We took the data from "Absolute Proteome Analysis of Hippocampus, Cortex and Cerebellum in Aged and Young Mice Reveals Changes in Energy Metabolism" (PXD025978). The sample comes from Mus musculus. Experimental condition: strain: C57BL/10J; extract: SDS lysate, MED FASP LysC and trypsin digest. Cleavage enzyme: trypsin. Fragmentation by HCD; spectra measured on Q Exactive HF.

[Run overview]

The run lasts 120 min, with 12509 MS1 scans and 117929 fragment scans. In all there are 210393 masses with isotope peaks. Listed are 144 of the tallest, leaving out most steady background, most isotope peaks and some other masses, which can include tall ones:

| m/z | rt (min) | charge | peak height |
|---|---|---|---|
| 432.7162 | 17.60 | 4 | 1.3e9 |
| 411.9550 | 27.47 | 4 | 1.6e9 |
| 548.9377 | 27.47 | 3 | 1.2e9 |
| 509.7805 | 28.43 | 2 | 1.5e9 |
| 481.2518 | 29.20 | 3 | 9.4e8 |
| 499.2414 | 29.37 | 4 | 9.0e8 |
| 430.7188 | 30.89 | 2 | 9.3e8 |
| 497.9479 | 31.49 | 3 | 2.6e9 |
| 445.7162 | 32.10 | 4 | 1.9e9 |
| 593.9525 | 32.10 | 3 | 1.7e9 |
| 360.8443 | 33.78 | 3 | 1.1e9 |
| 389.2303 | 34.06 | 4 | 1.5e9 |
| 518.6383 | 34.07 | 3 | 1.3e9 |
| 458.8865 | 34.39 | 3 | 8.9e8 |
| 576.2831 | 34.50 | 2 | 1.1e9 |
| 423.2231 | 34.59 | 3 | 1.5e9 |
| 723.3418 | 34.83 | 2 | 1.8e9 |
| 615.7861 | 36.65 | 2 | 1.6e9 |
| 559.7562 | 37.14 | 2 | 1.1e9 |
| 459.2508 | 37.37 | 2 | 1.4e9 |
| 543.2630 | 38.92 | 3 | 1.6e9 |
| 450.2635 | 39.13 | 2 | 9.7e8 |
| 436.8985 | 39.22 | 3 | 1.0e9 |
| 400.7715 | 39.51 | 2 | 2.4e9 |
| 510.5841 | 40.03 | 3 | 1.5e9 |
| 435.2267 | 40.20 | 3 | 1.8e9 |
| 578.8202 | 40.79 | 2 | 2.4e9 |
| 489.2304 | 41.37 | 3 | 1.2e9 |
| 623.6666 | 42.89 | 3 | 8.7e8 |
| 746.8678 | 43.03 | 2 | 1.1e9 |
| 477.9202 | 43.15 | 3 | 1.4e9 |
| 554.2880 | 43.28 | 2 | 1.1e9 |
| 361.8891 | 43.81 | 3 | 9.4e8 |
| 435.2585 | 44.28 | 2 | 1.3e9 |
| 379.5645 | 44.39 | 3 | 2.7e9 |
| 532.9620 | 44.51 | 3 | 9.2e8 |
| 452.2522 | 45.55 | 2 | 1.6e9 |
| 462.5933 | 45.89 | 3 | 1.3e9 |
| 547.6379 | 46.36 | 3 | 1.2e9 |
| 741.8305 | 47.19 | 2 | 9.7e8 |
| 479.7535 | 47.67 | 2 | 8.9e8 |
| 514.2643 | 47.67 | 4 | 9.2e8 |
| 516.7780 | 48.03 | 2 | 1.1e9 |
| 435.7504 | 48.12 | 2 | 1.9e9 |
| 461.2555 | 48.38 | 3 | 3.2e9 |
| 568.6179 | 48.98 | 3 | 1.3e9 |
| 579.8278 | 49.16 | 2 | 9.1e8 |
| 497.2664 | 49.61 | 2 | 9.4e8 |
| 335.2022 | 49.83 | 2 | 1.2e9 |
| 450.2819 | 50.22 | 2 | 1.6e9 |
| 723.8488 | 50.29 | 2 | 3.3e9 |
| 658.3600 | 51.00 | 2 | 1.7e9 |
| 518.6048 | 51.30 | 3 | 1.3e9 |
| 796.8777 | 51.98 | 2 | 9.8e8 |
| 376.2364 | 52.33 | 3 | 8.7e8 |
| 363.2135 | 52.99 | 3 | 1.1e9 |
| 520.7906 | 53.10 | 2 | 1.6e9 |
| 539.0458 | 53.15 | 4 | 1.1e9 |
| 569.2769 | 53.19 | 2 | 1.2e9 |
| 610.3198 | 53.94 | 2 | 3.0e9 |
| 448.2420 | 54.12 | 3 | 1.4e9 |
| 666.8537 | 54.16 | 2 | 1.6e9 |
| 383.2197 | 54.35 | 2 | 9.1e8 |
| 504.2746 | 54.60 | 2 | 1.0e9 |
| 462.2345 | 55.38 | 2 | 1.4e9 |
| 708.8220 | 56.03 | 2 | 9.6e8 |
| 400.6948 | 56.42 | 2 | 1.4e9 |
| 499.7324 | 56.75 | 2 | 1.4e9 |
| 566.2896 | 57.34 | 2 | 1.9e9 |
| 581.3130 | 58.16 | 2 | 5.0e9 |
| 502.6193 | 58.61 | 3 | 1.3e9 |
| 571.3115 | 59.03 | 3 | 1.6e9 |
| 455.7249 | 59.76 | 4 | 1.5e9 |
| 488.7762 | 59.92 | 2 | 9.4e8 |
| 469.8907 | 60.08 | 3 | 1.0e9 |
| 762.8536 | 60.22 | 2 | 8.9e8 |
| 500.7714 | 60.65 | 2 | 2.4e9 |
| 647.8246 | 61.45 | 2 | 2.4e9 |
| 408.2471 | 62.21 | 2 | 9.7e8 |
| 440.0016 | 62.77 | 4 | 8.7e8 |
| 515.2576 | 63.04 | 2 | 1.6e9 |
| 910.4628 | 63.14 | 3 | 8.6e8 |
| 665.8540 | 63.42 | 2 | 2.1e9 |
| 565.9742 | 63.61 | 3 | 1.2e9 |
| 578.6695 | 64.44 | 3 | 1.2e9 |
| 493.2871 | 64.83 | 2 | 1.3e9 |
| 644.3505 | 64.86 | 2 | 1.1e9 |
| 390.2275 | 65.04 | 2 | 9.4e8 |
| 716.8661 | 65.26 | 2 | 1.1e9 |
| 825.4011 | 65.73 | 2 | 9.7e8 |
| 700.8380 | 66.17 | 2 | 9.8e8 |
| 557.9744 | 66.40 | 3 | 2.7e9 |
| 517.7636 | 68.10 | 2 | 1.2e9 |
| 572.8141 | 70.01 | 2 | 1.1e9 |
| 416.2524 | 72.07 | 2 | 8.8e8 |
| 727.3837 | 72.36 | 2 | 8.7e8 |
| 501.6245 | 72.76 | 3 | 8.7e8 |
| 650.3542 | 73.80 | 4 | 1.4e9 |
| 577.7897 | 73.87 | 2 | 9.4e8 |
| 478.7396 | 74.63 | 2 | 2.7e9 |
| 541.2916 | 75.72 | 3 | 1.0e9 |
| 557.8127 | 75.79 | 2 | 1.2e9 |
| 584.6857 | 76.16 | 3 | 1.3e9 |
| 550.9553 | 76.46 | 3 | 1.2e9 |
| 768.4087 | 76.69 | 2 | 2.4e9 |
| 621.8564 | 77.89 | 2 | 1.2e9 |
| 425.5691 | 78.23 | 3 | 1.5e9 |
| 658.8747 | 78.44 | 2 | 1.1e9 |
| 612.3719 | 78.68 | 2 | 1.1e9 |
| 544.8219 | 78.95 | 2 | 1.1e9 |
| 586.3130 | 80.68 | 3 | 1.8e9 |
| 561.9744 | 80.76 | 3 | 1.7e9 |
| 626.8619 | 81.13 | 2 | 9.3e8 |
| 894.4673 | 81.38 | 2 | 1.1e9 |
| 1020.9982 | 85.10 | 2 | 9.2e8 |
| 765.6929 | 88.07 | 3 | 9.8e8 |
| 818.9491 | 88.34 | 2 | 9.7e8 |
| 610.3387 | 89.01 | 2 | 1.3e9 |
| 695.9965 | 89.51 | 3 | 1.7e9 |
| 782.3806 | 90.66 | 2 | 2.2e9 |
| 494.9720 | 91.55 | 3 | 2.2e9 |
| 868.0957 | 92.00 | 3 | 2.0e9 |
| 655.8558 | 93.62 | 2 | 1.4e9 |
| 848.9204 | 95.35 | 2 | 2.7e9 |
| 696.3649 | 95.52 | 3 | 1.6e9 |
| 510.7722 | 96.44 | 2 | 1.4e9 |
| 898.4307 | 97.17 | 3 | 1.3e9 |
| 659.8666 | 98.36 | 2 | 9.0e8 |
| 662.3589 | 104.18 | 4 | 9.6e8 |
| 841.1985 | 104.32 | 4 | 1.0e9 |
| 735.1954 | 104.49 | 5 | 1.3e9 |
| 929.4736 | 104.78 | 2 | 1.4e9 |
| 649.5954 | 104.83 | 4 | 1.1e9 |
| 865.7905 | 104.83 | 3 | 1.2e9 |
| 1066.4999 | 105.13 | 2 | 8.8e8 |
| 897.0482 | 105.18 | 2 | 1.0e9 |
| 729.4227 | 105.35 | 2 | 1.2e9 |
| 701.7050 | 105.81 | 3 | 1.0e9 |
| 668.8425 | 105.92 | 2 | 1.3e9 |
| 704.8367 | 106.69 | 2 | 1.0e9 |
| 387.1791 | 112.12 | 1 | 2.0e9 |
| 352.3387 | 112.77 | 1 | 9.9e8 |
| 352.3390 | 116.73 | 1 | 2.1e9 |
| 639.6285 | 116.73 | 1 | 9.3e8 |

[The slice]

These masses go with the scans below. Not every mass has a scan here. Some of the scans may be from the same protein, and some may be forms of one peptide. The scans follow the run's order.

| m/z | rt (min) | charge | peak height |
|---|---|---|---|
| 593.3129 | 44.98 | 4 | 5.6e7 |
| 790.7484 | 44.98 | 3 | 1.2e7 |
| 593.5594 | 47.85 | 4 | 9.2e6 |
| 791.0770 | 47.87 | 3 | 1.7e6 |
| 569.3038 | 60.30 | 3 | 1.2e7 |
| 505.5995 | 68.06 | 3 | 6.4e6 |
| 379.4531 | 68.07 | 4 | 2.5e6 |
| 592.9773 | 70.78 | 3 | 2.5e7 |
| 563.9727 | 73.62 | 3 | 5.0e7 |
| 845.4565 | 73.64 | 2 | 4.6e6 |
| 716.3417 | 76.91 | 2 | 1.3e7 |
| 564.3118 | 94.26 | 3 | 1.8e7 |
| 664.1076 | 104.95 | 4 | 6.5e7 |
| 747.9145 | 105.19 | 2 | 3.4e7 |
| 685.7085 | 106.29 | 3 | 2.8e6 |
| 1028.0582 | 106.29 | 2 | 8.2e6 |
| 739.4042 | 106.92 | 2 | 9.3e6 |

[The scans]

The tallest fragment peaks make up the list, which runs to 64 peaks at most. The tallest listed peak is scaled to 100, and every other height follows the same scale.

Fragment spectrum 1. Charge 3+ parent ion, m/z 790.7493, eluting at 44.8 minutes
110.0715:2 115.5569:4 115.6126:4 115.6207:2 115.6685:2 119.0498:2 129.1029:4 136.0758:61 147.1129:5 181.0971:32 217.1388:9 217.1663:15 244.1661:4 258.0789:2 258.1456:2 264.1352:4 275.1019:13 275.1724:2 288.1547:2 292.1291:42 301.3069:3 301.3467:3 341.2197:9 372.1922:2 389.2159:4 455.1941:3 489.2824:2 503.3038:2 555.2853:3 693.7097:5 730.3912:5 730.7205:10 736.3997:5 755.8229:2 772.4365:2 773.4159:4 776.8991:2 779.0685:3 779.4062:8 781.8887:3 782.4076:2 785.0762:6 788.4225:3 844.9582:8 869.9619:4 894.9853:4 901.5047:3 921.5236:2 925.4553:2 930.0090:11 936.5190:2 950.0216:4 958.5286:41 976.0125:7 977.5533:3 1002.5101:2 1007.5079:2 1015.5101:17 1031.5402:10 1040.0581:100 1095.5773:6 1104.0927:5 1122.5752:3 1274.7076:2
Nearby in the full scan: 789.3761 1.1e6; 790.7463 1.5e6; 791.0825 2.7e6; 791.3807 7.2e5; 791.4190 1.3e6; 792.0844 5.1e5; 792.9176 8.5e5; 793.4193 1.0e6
Match: YQYGGLNSGRPVTPPRTANPPK (0.99)
Source protein: Serine/threonine-protein phosphatase PP1-beta catalytic subunit (Ppp1cb, P62141)
Ions assigned:
147.11 y1
244.17 y2
341.22 y3
977.55 y9
489.28 y9(2+)
1274.71 y12
844.96 y16(2+)
901.50 y17(2+)
930.01 y18(2+)
958.53 y19(2+)
1040.06 y20(2+)
693.71 y20(3+)
1104.09 y21(2+)
736.40 y21(3+)
292.13 b2
455.19 b3
1015.51 b19(2+)
129.10 y1-18
950.02 y19-17(2+)
1031.54 y20-17(2+)
1095.58 y21-17(2+)
275.10 b2-17
264.14 a2
785.08 parent-17(3+)
136.08 Y immonium

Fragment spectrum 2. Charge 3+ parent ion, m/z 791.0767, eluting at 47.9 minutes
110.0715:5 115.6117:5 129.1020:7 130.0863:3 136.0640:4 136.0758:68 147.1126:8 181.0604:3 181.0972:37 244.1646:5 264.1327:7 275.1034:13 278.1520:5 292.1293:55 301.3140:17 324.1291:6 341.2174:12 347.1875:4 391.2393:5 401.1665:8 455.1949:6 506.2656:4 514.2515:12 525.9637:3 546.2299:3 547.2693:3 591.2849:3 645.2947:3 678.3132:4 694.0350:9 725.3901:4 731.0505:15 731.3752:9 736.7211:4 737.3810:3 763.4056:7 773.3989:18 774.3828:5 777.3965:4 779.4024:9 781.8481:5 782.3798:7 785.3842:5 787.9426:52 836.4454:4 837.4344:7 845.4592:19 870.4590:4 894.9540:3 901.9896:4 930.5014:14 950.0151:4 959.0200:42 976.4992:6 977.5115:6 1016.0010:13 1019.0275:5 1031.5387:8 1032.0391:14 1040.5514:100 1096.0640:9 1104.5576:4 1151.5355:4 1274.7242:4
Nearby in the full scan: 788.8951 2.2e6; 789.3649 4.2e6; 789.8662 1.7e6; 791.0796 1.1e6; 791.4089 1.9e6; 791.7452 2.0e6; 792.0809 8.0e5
Compared with scan 1, the neutral mass is about 0.98 Da heavier. Recurring here: that scan's b2, b3, y1, y2, y3 and y12. Shifted by that mass, divided by the ion's charge: that scan's b19(2+) to 1016.00, y16(2+) to 845.46, y17(2+) to 901.99, y18(2+) to 930.50, y19(2+) to 959.02.
Match: YQYGGLN[+0.9840]SGRPVTPPRTANPPK (0.99)
Source protein: Serine/threonine-protein phosphatase PP1-beta catalytic subunit (Ppp1cb, P62141)
Ions assigned:
147.11 y1
244.16 y2
341.22 y3
1274.72 y12
787.94 y15(2+)
845.46 y16(2+)
901.99 y17(2+)
930.50 y18(2+)
959.02 y19(2+)
1040.55 y20(2+)
694.04 y20(3+)
1104.56 y21(2+)
736.72 y21(3+)
292.13 b2
455.19 b3
1016.00 b19(2+)
129.10 y1-18
130.09 y1-17
836.45 y16-18(2+)
950.02 y19-18(2+)
1031.54 y20-18(2+)
1032.04 y20-17(2+)
1096.06 y21-17(2+)
275.10 b2-17
264.13 a2
136.08 Y immonium

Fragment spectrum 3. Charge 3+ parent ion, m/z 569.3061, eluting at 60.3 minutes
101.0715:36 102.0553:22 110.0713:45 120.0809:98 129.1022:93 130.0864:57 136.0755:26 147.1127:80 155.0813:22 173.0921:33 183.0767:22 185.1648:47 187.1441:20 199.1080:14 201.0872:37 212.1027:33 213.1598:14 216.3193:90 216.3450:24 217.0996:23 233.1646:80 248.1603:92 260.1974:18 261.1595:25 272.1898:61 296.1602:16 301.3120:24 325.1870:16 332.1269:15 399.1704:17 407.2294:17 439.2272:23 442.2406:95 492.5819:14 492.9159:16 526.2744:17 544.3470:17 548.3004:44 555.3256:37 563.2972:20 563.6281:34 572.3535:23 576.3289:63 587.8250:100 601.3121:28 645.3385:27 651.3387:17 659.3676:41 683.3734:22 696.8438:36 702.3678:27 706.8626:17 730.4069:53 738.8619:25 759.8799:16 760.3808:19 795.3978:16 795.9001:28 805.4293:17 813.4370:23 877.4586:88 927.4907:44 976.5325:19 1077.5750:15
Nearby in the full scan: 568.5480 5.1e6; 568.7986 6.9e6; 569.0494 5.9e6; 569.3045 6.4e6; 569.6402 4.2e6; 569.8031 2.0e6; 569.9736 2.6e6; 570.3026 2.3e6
Match: IVQM[+15.9949]TEAEVRGLCIK (0.60)
Source protein: Serine/threonine-protein phosphatase PP1-beta catalytic subunit (Ppp1cb, P62141), if the peptide is right
Ions assigned:
147.11 y1
260.20 y2
213.16 b2
129.10 y1-18
130.09 y1-17
601.31 y11-17(2+)
738.86 y13-17(2+)
185.16 a2
563.30 parent-18(3+)
563.63 parent-17(3+)
101.07 Q immonium
102.06 E immonium

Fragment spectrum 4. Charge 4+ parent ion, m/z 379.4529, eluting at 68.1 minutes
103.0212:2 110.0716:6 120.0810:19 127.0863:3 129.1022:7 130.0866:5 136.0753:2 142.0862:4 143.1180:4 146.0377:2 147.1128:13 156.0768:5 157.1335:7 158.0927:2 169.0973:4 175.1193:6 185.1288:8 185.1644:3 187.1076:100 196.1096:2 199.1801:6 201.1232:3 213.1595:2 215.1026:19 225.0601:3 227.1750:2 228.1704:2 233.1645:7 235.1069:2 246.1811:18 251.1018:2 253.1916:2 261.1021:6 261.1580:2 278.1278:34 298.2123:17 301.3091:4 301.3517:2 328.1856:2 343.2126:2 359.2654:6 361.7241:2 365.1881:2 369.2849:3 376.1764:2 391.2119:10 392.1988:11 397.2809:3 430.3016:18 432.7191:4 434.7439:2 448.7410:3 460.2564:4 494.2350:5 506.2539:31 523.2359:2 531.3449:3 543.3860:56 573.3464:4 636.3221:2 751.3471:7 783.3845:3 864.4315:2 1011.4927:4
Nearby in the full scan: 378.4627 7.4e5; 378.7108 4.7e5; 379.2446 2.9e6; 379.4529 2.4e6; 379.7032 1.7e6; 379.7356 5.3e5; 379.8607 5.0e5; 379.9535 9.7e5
Match: FLNRHDLDLICR (0.99)
Source protein: Serine/threonine-protein phosphatase PP1-beta catalytic subunit (Ppp1cb, P62141)
Ions assigned:
175.12 y1
278.13 y2
391.21 y3
196.11 y3(2+)
261.16 b2
783.38 b6
392.20 b6(2+)
448.74 b7(2+)
1011.49 b8
506.25 b8(2+)
158.09 y1-17
261.10 y2-17
233.16 a2
523.24 internal NRHD
110.07 H immonium
120.08 F immonium

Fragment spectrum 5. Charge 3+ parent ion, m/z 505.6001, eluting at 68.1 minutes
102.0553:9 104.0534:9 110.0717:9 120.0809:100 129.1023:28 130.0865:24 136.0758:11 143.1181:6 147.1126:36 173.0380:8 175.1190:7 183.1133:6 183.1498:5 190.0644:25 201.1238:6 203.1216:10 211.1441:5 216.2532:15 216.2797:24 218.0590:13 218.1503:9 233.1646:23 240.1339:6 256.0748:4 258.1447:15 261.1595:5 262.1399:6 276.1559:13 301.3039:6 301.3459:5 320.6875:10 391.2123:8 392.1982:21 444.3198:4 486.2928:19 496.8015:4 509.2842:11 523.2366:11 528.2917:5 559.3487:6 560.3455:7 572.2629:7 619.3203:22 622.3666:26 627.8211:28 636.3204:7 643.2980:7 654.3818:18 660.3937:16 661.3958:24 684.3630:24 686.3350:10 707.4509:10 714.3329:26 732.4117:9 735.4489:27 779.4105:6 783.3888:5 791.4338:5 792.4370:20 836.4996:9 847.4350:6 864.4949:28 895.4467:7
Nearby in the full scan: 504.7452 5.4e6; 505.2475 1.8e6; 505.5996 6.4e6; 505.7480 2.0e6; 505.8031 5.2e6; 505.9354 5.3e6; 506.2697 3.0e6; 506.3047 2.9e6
Same neutral mass as scan 4, at another charge and at about the same time. Shared peaks include scan 4's b2, b6, b6(2+), y1 and y3.
Match: FLNRHDLDLICR (0.99)
Source protein: Serine/threonine-protein phosphatase PP1-beta catalytic subunit (Ppp1cb, P62141)
Ions assigned:
175.12 y1
391.21 y3
619.32 y5
732.41 y6
847.44 y7
627.82 y10(2+)
684.36 y11(2+)
261.16 b2
783.39 b6
392.20 b6(2+)
233.16 a2
523.24 internal NRHD
110.07 H immonium
120.08 F immonium
Further peaks fit a co-eluting peptide: NCMTDLLAK, charge 2, m/z 504.74; its peaks: y1 147.11, b2 218.06, y2 218.15, y4 444.32, y5 559.35, y6 660.39, y7 791.43

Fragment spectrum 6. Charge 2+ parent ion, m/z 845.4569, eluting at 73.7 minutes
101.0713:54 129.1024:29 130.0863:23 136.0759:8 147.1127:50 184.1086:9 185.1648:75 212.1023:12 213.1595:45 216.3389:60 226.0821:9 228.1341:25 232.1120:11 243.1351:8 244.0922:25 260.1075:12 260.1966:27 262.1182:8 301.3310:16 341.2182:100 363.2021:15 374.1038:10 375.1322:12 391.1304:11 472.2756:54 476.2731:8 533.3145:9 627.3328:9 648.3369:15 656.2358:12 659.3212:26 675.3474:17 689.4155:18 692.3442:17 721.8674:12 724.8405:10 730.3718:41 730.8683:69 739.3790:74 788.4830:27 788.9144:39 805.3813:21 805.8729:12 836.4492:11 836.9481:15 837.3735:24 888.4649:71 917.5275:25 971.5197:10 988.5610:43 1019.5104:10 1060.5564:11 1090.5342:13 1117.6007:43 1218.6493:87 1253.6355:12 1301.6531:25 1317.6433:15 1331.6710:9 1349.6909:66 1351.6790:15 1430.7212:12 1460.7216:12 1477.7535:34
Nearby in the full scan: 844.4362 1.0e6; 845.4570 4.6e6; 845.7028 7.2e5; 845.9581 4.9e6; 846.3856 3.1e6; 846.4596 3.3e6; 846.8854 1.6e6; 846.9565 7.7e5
Match: IVQMTEAEVRGLCIK (0.99)
Source protein: Serine/threonine-protein phosphatase PP1-beta catalytic subunit (Ppp1cb, P62141)
Ions assigned:
147.11 y1
260.20 y2
363.20 y3
533.31 y5
689.42 y6
788.48 y7
917.53 y8
988.56 y9
1117.60 y10
1218.65 y11
1349.69 y12
675.35 y12(2+)
1477.75 y13
739.38 y13(2+)
788.91 y14(2+)
213.16 b2
341.22 b3
1430.72 b13
129.10 y1-18
130.09 y1-17
1331.67 y12-18
1460.72 y13-17
730.37 y13-18(2+)
730.87 y13-17(2+)
185.16 a2
836.45 parent-18(2+)
836.95 parent-17(2+)
228.13 internal VQ
232.11 internal QM-28
260.11 internal QM
101.07 Q immonium
Further peaks fit a co-eluting peptide: QDMPNAM[+15.9949]PVSELTDK, charge 2, m/z 846.39; its peaks: b2 244.09, b3 375.13, y4 476.27, y6 692.34, y8 888.46, y12 1317.64

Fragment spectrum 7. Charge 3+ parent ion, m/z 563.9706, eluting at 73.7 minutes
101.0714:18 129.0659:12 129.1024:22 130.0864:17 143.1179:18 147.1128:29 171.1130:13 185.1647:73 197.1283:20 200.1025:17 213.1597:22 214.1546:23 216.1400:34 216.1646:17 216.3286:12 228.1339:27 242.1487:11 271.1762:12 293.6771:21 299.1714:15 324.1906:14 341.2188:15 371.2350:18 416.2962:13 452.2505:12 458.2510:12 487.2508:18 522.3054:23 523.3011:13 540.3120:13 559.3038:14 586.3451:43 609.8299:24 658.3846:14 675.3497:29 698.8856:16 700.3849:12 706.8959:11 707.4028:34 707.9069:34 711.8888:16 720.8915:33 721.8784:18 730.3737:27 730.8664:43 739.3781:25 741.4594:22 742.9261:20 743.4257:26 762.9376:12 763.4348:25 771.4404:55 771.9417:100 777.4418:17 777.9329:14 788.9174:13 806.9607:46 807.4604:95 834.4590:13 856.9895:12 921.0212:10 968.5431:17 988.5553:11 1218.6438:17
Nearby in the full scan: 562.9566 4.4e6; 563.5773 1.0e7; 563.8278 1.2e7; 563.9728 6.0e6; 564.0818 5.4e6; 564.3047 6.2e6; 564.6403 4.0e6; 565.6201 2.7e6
Same neutral mass as scan 6, at another charge and at about the same time. Shared peaks include that scan's b2, b3, y1, y9, y11, y12(2+), y13(2+) and y14(2+).
Match: IVQMTEAEVRGLCIK (0.99)
Source protein: Serine/threonine-protein phosphatase PP1-beta catalytic subunit (Ppp1cb, P62141)
Ions assigned:
147.11 y1
988.56 y9
559.30 y10(2+)
1218.64 y11
609.83 y11(2+)
675.35 y12(2+)
739.38 y13(2+)
788.92 y14(2+)
213.16 b2
341.22 b3
129.10 y1-18
130.09 y1-17
730.37 y13-18(2+)
730.87 y13-17(2+)
324.19 b3-17
185.16 a2
101.07 Q immonium

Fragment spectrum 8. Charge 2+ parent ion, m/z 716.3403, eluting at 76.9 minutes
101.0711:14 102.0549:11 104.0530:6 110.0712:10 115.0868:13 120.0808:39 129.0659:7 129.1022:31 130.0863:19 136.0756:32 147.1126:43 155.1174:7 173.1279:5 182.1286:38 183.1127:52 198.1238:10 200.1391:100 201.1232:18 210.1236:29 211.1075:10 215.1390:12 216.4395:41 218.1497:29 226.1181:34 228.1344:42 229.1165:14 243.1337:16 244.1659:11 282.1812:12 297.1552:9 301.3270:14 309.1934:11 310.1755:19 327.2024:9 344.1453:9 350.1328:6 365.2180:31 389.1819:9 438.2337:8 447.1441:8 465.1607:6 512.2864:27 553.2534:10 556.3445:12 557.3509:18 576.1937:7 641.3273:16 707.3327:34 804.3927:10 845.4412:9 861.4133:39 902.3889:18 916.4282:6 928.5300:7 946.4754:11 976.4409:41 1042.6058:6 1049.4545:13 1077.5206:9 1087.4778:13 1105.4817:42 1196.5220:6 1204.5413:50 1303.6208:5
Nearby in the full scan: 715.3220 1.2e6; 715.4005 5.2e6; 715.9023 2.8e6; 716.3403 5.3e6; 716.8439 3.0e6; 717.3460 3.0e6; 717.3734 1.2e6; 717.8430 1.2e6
Match: QVVEDGYEFFAK (0.99)
Source protein: Serine/threonine-protein phosphatase PP1-beta catalytic subunit (Ppp1cb, P62141) (or a close relative)
Ions assigned:
147.11 y1
218.15 y2
365.22 y3
512.29 y4
641.33 y5
804.39 y6
861.41 y7
976.44 y8
1105.48 y9
1204.54 y10
1303.62 y11
228.13 b2
327.20 b3
129.10 y1-18
130.09 y1-17
201.12 y2-17
1087.48 y9-18
210.12 b2-18
211.11 b2-17
309.19 b3-18
310.18 b3-17
438.23 b4-18
902.39 b8-18
1049.45 b9-18
1196.52 b10-18
101.07 a1
200.14 a2
707.33 parent-18(2+)
229.12 internal VE
344.15 internal VED
350.13 internal GYE
465.16 internal EDGY
102.05 E immonium
120.08 F immonium
136.08 Y immonium

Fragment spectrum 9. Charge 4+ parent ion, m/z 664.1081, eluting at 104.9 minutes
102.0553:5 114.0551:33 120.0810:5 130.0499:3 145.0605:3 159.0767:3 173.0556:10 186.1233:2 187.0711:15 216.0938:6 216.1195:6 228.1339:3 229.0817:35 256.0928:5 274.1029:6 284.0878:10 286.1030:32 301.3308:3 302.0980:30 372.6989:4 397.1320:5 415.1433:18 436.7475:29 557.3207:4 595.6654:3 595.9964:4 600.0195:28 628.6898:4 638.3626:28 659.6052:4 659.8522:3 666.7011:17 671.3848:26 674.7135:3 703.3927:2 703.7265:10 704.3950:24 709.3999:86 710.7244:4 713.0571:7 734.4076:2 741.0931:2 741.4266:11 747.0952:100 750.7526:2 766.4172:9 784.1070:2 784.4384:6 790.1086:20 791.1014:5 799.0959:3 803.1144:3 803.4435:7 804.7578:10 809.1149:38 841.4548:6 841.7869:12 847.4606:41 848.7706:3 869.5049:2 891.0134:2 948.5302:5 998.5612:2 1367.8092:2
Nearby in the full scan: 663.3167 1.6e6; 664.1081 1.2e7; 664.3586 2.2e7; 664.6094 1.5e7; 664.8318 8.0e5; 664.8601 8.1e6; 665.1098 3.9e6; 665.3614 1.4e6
Match: [+42.0106]-ADGELNVDSLITRLLEVRGCRPGK (0.90)
Source protein: Serine/threonine-protein phosphatase PP1-beta catalytic subunit (Ppp1cb, P62141)
Ions assigned:
436.75 y8(2+)
600.02 y16(3+)
638.36 y17(3+)
671.38 y18(3+)
709.40 y19(3+)
747.10 y20(3+)
790.11 y21(3+)
809.11 y22(3+)
847.46 y23(3+)
114.06 b1
229.08 b2
286.10 b3
415.14 b4
186.12 y2-18
734.41 y13-17(2+)
891.01 y16-17(2+)
948.53 y17-17(2+)
397.13 b4-18
659.61 parent-18(4+)
659.85 parent-17(4+)
145.06 internal DG-28
159.08 internal GE-28
173.06 internal DG
187.07 internal GE
228.13 internal LN
284.09 internal DGE-18
302.10 internal DGE
102.06 E immonium

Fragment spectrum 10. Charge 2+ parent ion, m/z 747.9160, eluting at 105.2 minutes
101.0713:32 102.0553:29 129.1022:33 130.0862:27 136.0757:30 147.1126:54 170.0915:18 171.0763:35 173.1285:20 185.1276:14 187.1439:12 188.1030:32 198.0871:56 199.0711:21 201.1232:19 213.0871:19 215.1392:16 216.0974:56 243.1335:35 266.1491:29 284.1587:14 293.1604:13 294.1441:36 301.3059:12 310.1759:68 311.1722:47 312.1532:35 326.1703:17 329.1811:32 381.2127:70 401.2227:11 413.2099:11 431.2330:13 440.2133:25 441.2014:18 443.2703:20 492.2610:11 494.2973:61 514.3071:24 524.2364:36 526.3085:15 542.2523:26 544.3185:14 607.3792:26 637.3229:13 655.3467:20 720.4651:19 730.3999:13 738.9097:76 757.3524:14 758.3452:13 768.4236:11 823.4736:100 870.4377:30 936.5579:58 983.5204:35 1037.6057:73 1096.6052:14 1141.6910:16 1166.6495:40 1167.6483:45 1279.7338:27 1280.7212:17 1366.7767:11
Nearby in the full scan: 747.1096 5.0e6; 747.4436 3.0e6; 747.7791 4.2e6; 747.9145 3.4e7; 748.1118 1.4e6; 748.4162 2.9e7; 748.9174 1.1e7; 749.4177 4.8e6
Match: QSLETICLLLAYK (0.99)
Source protein: Serine/threonine-protein phosphatase PP1-beta catalytic subunit (Ppp1cb, P62141) (or a close relative)
Ions assigned:
147.11 y1
310.18 y2
381.21 y3
494.30 y4
607.38 y5
720.47 y6
823.47 y7
936.56 y8
1037.61 y9
1166.65 y10
1279.73 y11
216.10 b2
329.18 b3
129.10 y1-18
130.09 y1-17
198.09 b2-18
199.07 b2-17
311.17 b3-18
312.15 b3-17
440.21 b4-18
441.20 b4-17
757.35 b7-18
758.35 b7-17
870.44 b8-18
983.52 b9-18
1096.61 b10-18
1167.65 b11-18
101.07 a1
188.10 a2
738.91 parent-18(2+)
173.13 internal SL-28
185.13 internal LA
187.14 internal TI-28
201.12 internal SL
215.14 internal TI
243.13 internal LE
431.23 internal TICL
443.27 internal ICLL
102.06 E immonium
136.08 Y immonium

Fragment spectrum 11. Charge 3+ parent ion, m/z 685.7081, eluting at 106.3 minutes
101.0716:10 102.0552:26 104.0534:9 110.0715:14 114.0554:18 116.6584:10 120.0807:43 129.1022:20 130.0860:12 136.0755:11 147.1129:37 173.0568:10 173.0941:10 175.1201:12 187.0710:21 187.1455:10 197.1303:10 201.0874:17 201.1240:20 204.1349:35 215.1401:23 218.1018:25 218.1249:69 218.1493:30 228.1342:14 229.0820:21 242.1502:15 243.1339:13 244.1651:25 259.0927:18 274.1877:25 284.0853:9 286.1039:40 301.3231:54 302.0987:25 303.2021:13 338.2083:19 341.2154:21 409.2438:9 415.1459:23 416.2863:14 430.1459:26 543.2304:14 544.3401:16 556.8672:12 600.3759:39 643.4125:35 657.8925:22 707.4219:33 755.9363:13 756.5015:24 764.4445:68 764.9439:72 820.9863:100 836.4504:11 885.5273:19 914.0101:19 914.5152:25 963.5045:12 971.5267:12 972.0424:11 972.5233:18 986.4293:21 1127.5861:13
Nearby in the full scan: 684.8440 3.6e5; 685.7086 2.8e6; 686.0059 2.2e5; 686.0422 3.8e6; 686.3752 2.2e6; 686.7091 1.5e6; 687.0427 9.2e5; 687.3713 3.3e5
Against scan 9, the neutral mass is about 598.30 Da lighter. Shared peaks include that scan's b1, b2, b3 and b4.
Match: [+42.0106]-ADGELNVDSLITRLLEVR (0.99)
Source protein: Serine/threonine-protein phosphatase PP1-beta catalytic subunit (Ppp1cb, P62141)
Ions assigned:
175.12 y1
274.19 y2
556.87 y9(2+)
600.38 y10(2+)
657.89 y11(2+)
707.42 y12(2+)
764.44 y13(2+)
820.99 y14(2+)
885.53 y15(2+)
914.01 y16(2+)
971.53 y17(2+)
114.06 b1
229.08 b2
286.10 b3
415.15 b4
755.94 y13-17(2+)
201.09 a2
284.09 internal DGE-18
302.10 internal DGE
102.06 E immonium
764.94 y13(2+) M+1
914.52 y16(2+) M+1

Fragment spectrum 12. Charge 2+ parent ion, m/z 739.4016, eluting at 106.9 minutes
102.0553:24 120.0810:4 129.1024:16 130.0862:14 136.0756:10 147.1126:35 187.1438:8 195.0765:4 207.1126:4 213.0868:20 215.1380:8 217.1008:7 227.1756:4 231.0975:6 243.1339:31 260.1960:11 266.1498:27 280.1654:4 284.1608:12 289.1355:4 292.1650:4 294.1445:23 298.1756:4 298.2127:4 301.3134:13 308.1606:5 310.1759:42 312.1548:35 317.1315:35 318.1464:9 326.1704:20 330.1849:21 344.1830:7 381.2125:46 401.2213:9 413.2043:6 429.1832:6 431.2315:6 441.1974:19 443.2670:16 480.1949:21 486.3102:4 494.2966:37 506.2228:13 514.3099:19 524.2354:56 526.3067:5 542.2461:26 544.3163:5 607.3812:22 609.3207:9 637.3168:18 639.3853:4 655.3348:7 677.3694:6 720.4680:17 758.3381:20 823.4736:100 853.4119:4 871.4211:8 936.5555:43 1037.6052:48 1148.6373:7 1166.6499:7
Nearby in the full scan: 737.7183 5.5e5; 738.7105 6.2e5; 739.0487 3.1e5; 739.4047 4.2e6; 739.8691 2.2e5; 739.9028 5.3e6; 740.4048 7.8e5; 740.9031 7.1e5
Relative to scan 10, the neutral mass is about 17.03 Da lighter. The peaks in common include that scan's y3, y4, y5, y6, y7, y8, y9 and y10. Shifted by that mass: scan 10's b3 to 312.15.
Match: [-17.0265]-QSLETICLLLAYK (0.99)
Source protein: Serine/threonine-protein phosphatase PP1-beta catalytic subunit (Ppp1cb, P62141) (or a close relative)
Ions assigned:
147.11 y1
310.18 y2
381.21 y3
494.30 y4
607.38 y5
720.47 y6
823.47 y7
936.56 y8
1037.61 y9
1166.65 y10
312.15 b3
441.20 b4
542.25 b5
655.33 b6
758.34 b7
871.42 b8
129.10 y1-18
130.09 y1-17
292.17 y2-18
1148.64 y10-18
294.14 b3-18
524.24 b5-18
637.32 b6-18
853.41 b8-18
284.16 a3
413.20 a4
187.14 internal TI-28
213.09 internal ET-18
215.14 internal TI
217.10 internal IC
227.18 internal LL
231.10 internal ET
243.13 internal LE
298.21 internal LLA
318.15 internal TIC
326.17 internal LET-18
330.18 internal ICL
344.18 internal LET
431.23 internal TICL
443.27 internal ICLL
102.06 E immonium
136.08 Y immonium

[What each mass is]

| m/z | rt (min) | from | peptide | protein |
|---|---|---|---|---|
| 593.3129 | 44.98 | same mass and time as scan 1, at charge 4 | YQYGGLNSGRPVTPPRTANPPK | Ppp1cb |
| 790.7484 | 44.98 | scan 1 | YQYGGLNSGRPVTPPRTANPPK | Ppp1cb |
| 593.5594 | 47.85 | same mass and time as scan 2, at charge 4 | YQYGGLN[+0.9840]SGRPVTPPRTANPPK | Ppp1cb |
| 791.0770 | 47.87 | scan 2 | YQYGGLN[+0.9840]SGRPVTPPRTANPPK | Ppp1cb |
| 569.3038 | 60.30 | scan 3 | IVQM[+15.9949]TEAEVRGLCIK (uncertain) | Ppp1cb, if the peptide is right |
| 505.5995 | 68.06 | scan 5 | FLNRHDLDLICR | Ppp1cb |
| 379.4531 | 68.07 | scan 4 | FLNRHDLDLICR | Ppp1cb |
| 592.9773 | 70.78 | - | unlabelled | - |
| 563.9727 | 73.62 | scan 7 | IVQMTEAEVRGLCIK | Ppp1cb |
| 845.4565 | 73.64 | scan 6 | IVQMTEAEVRGLCIK | Ppp1cb |
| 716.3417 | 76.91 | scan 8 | QVVEDGYEFFAK | Ppp1cb (or a close relative) |
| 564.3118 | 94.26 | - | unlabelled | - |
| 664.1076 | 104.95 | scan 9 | [+42.0106]-ADGELNVDSLITRLLEVRGCRPGK | Ppp1cb |
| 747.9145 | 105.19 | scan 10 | QSLETICLLLAYK | Ppp1cb (or a close relative) |
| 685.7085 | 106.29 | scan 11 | [+42.0106]-ADGELNVDSLITRLLEVR | Ppp1cb |
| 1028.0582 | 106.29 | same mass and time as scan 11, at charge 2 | [+42.0106]-ADGELNVDSLITRLLEVR | Ppp1cb |
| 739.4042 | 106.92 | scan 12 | [-17.0265]-QSLETICLLLAYK | Ppp1cb (or a close relative) |

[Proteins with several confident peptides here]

- Scans 1, 2, 4, 5, 6, 7, 8, 9, 10, 11 and 12: 7 peptides of Serine/threonine-protein phosphatase PP1-beta catalytic subunit (Ppp1cb, P62141). These scans cover residues 2-40, 98-110, 234-245, 248-259 and 304-325 of its 327 residues. 2 of the peptides could also come from a close relative. Scan 3 may belong here too.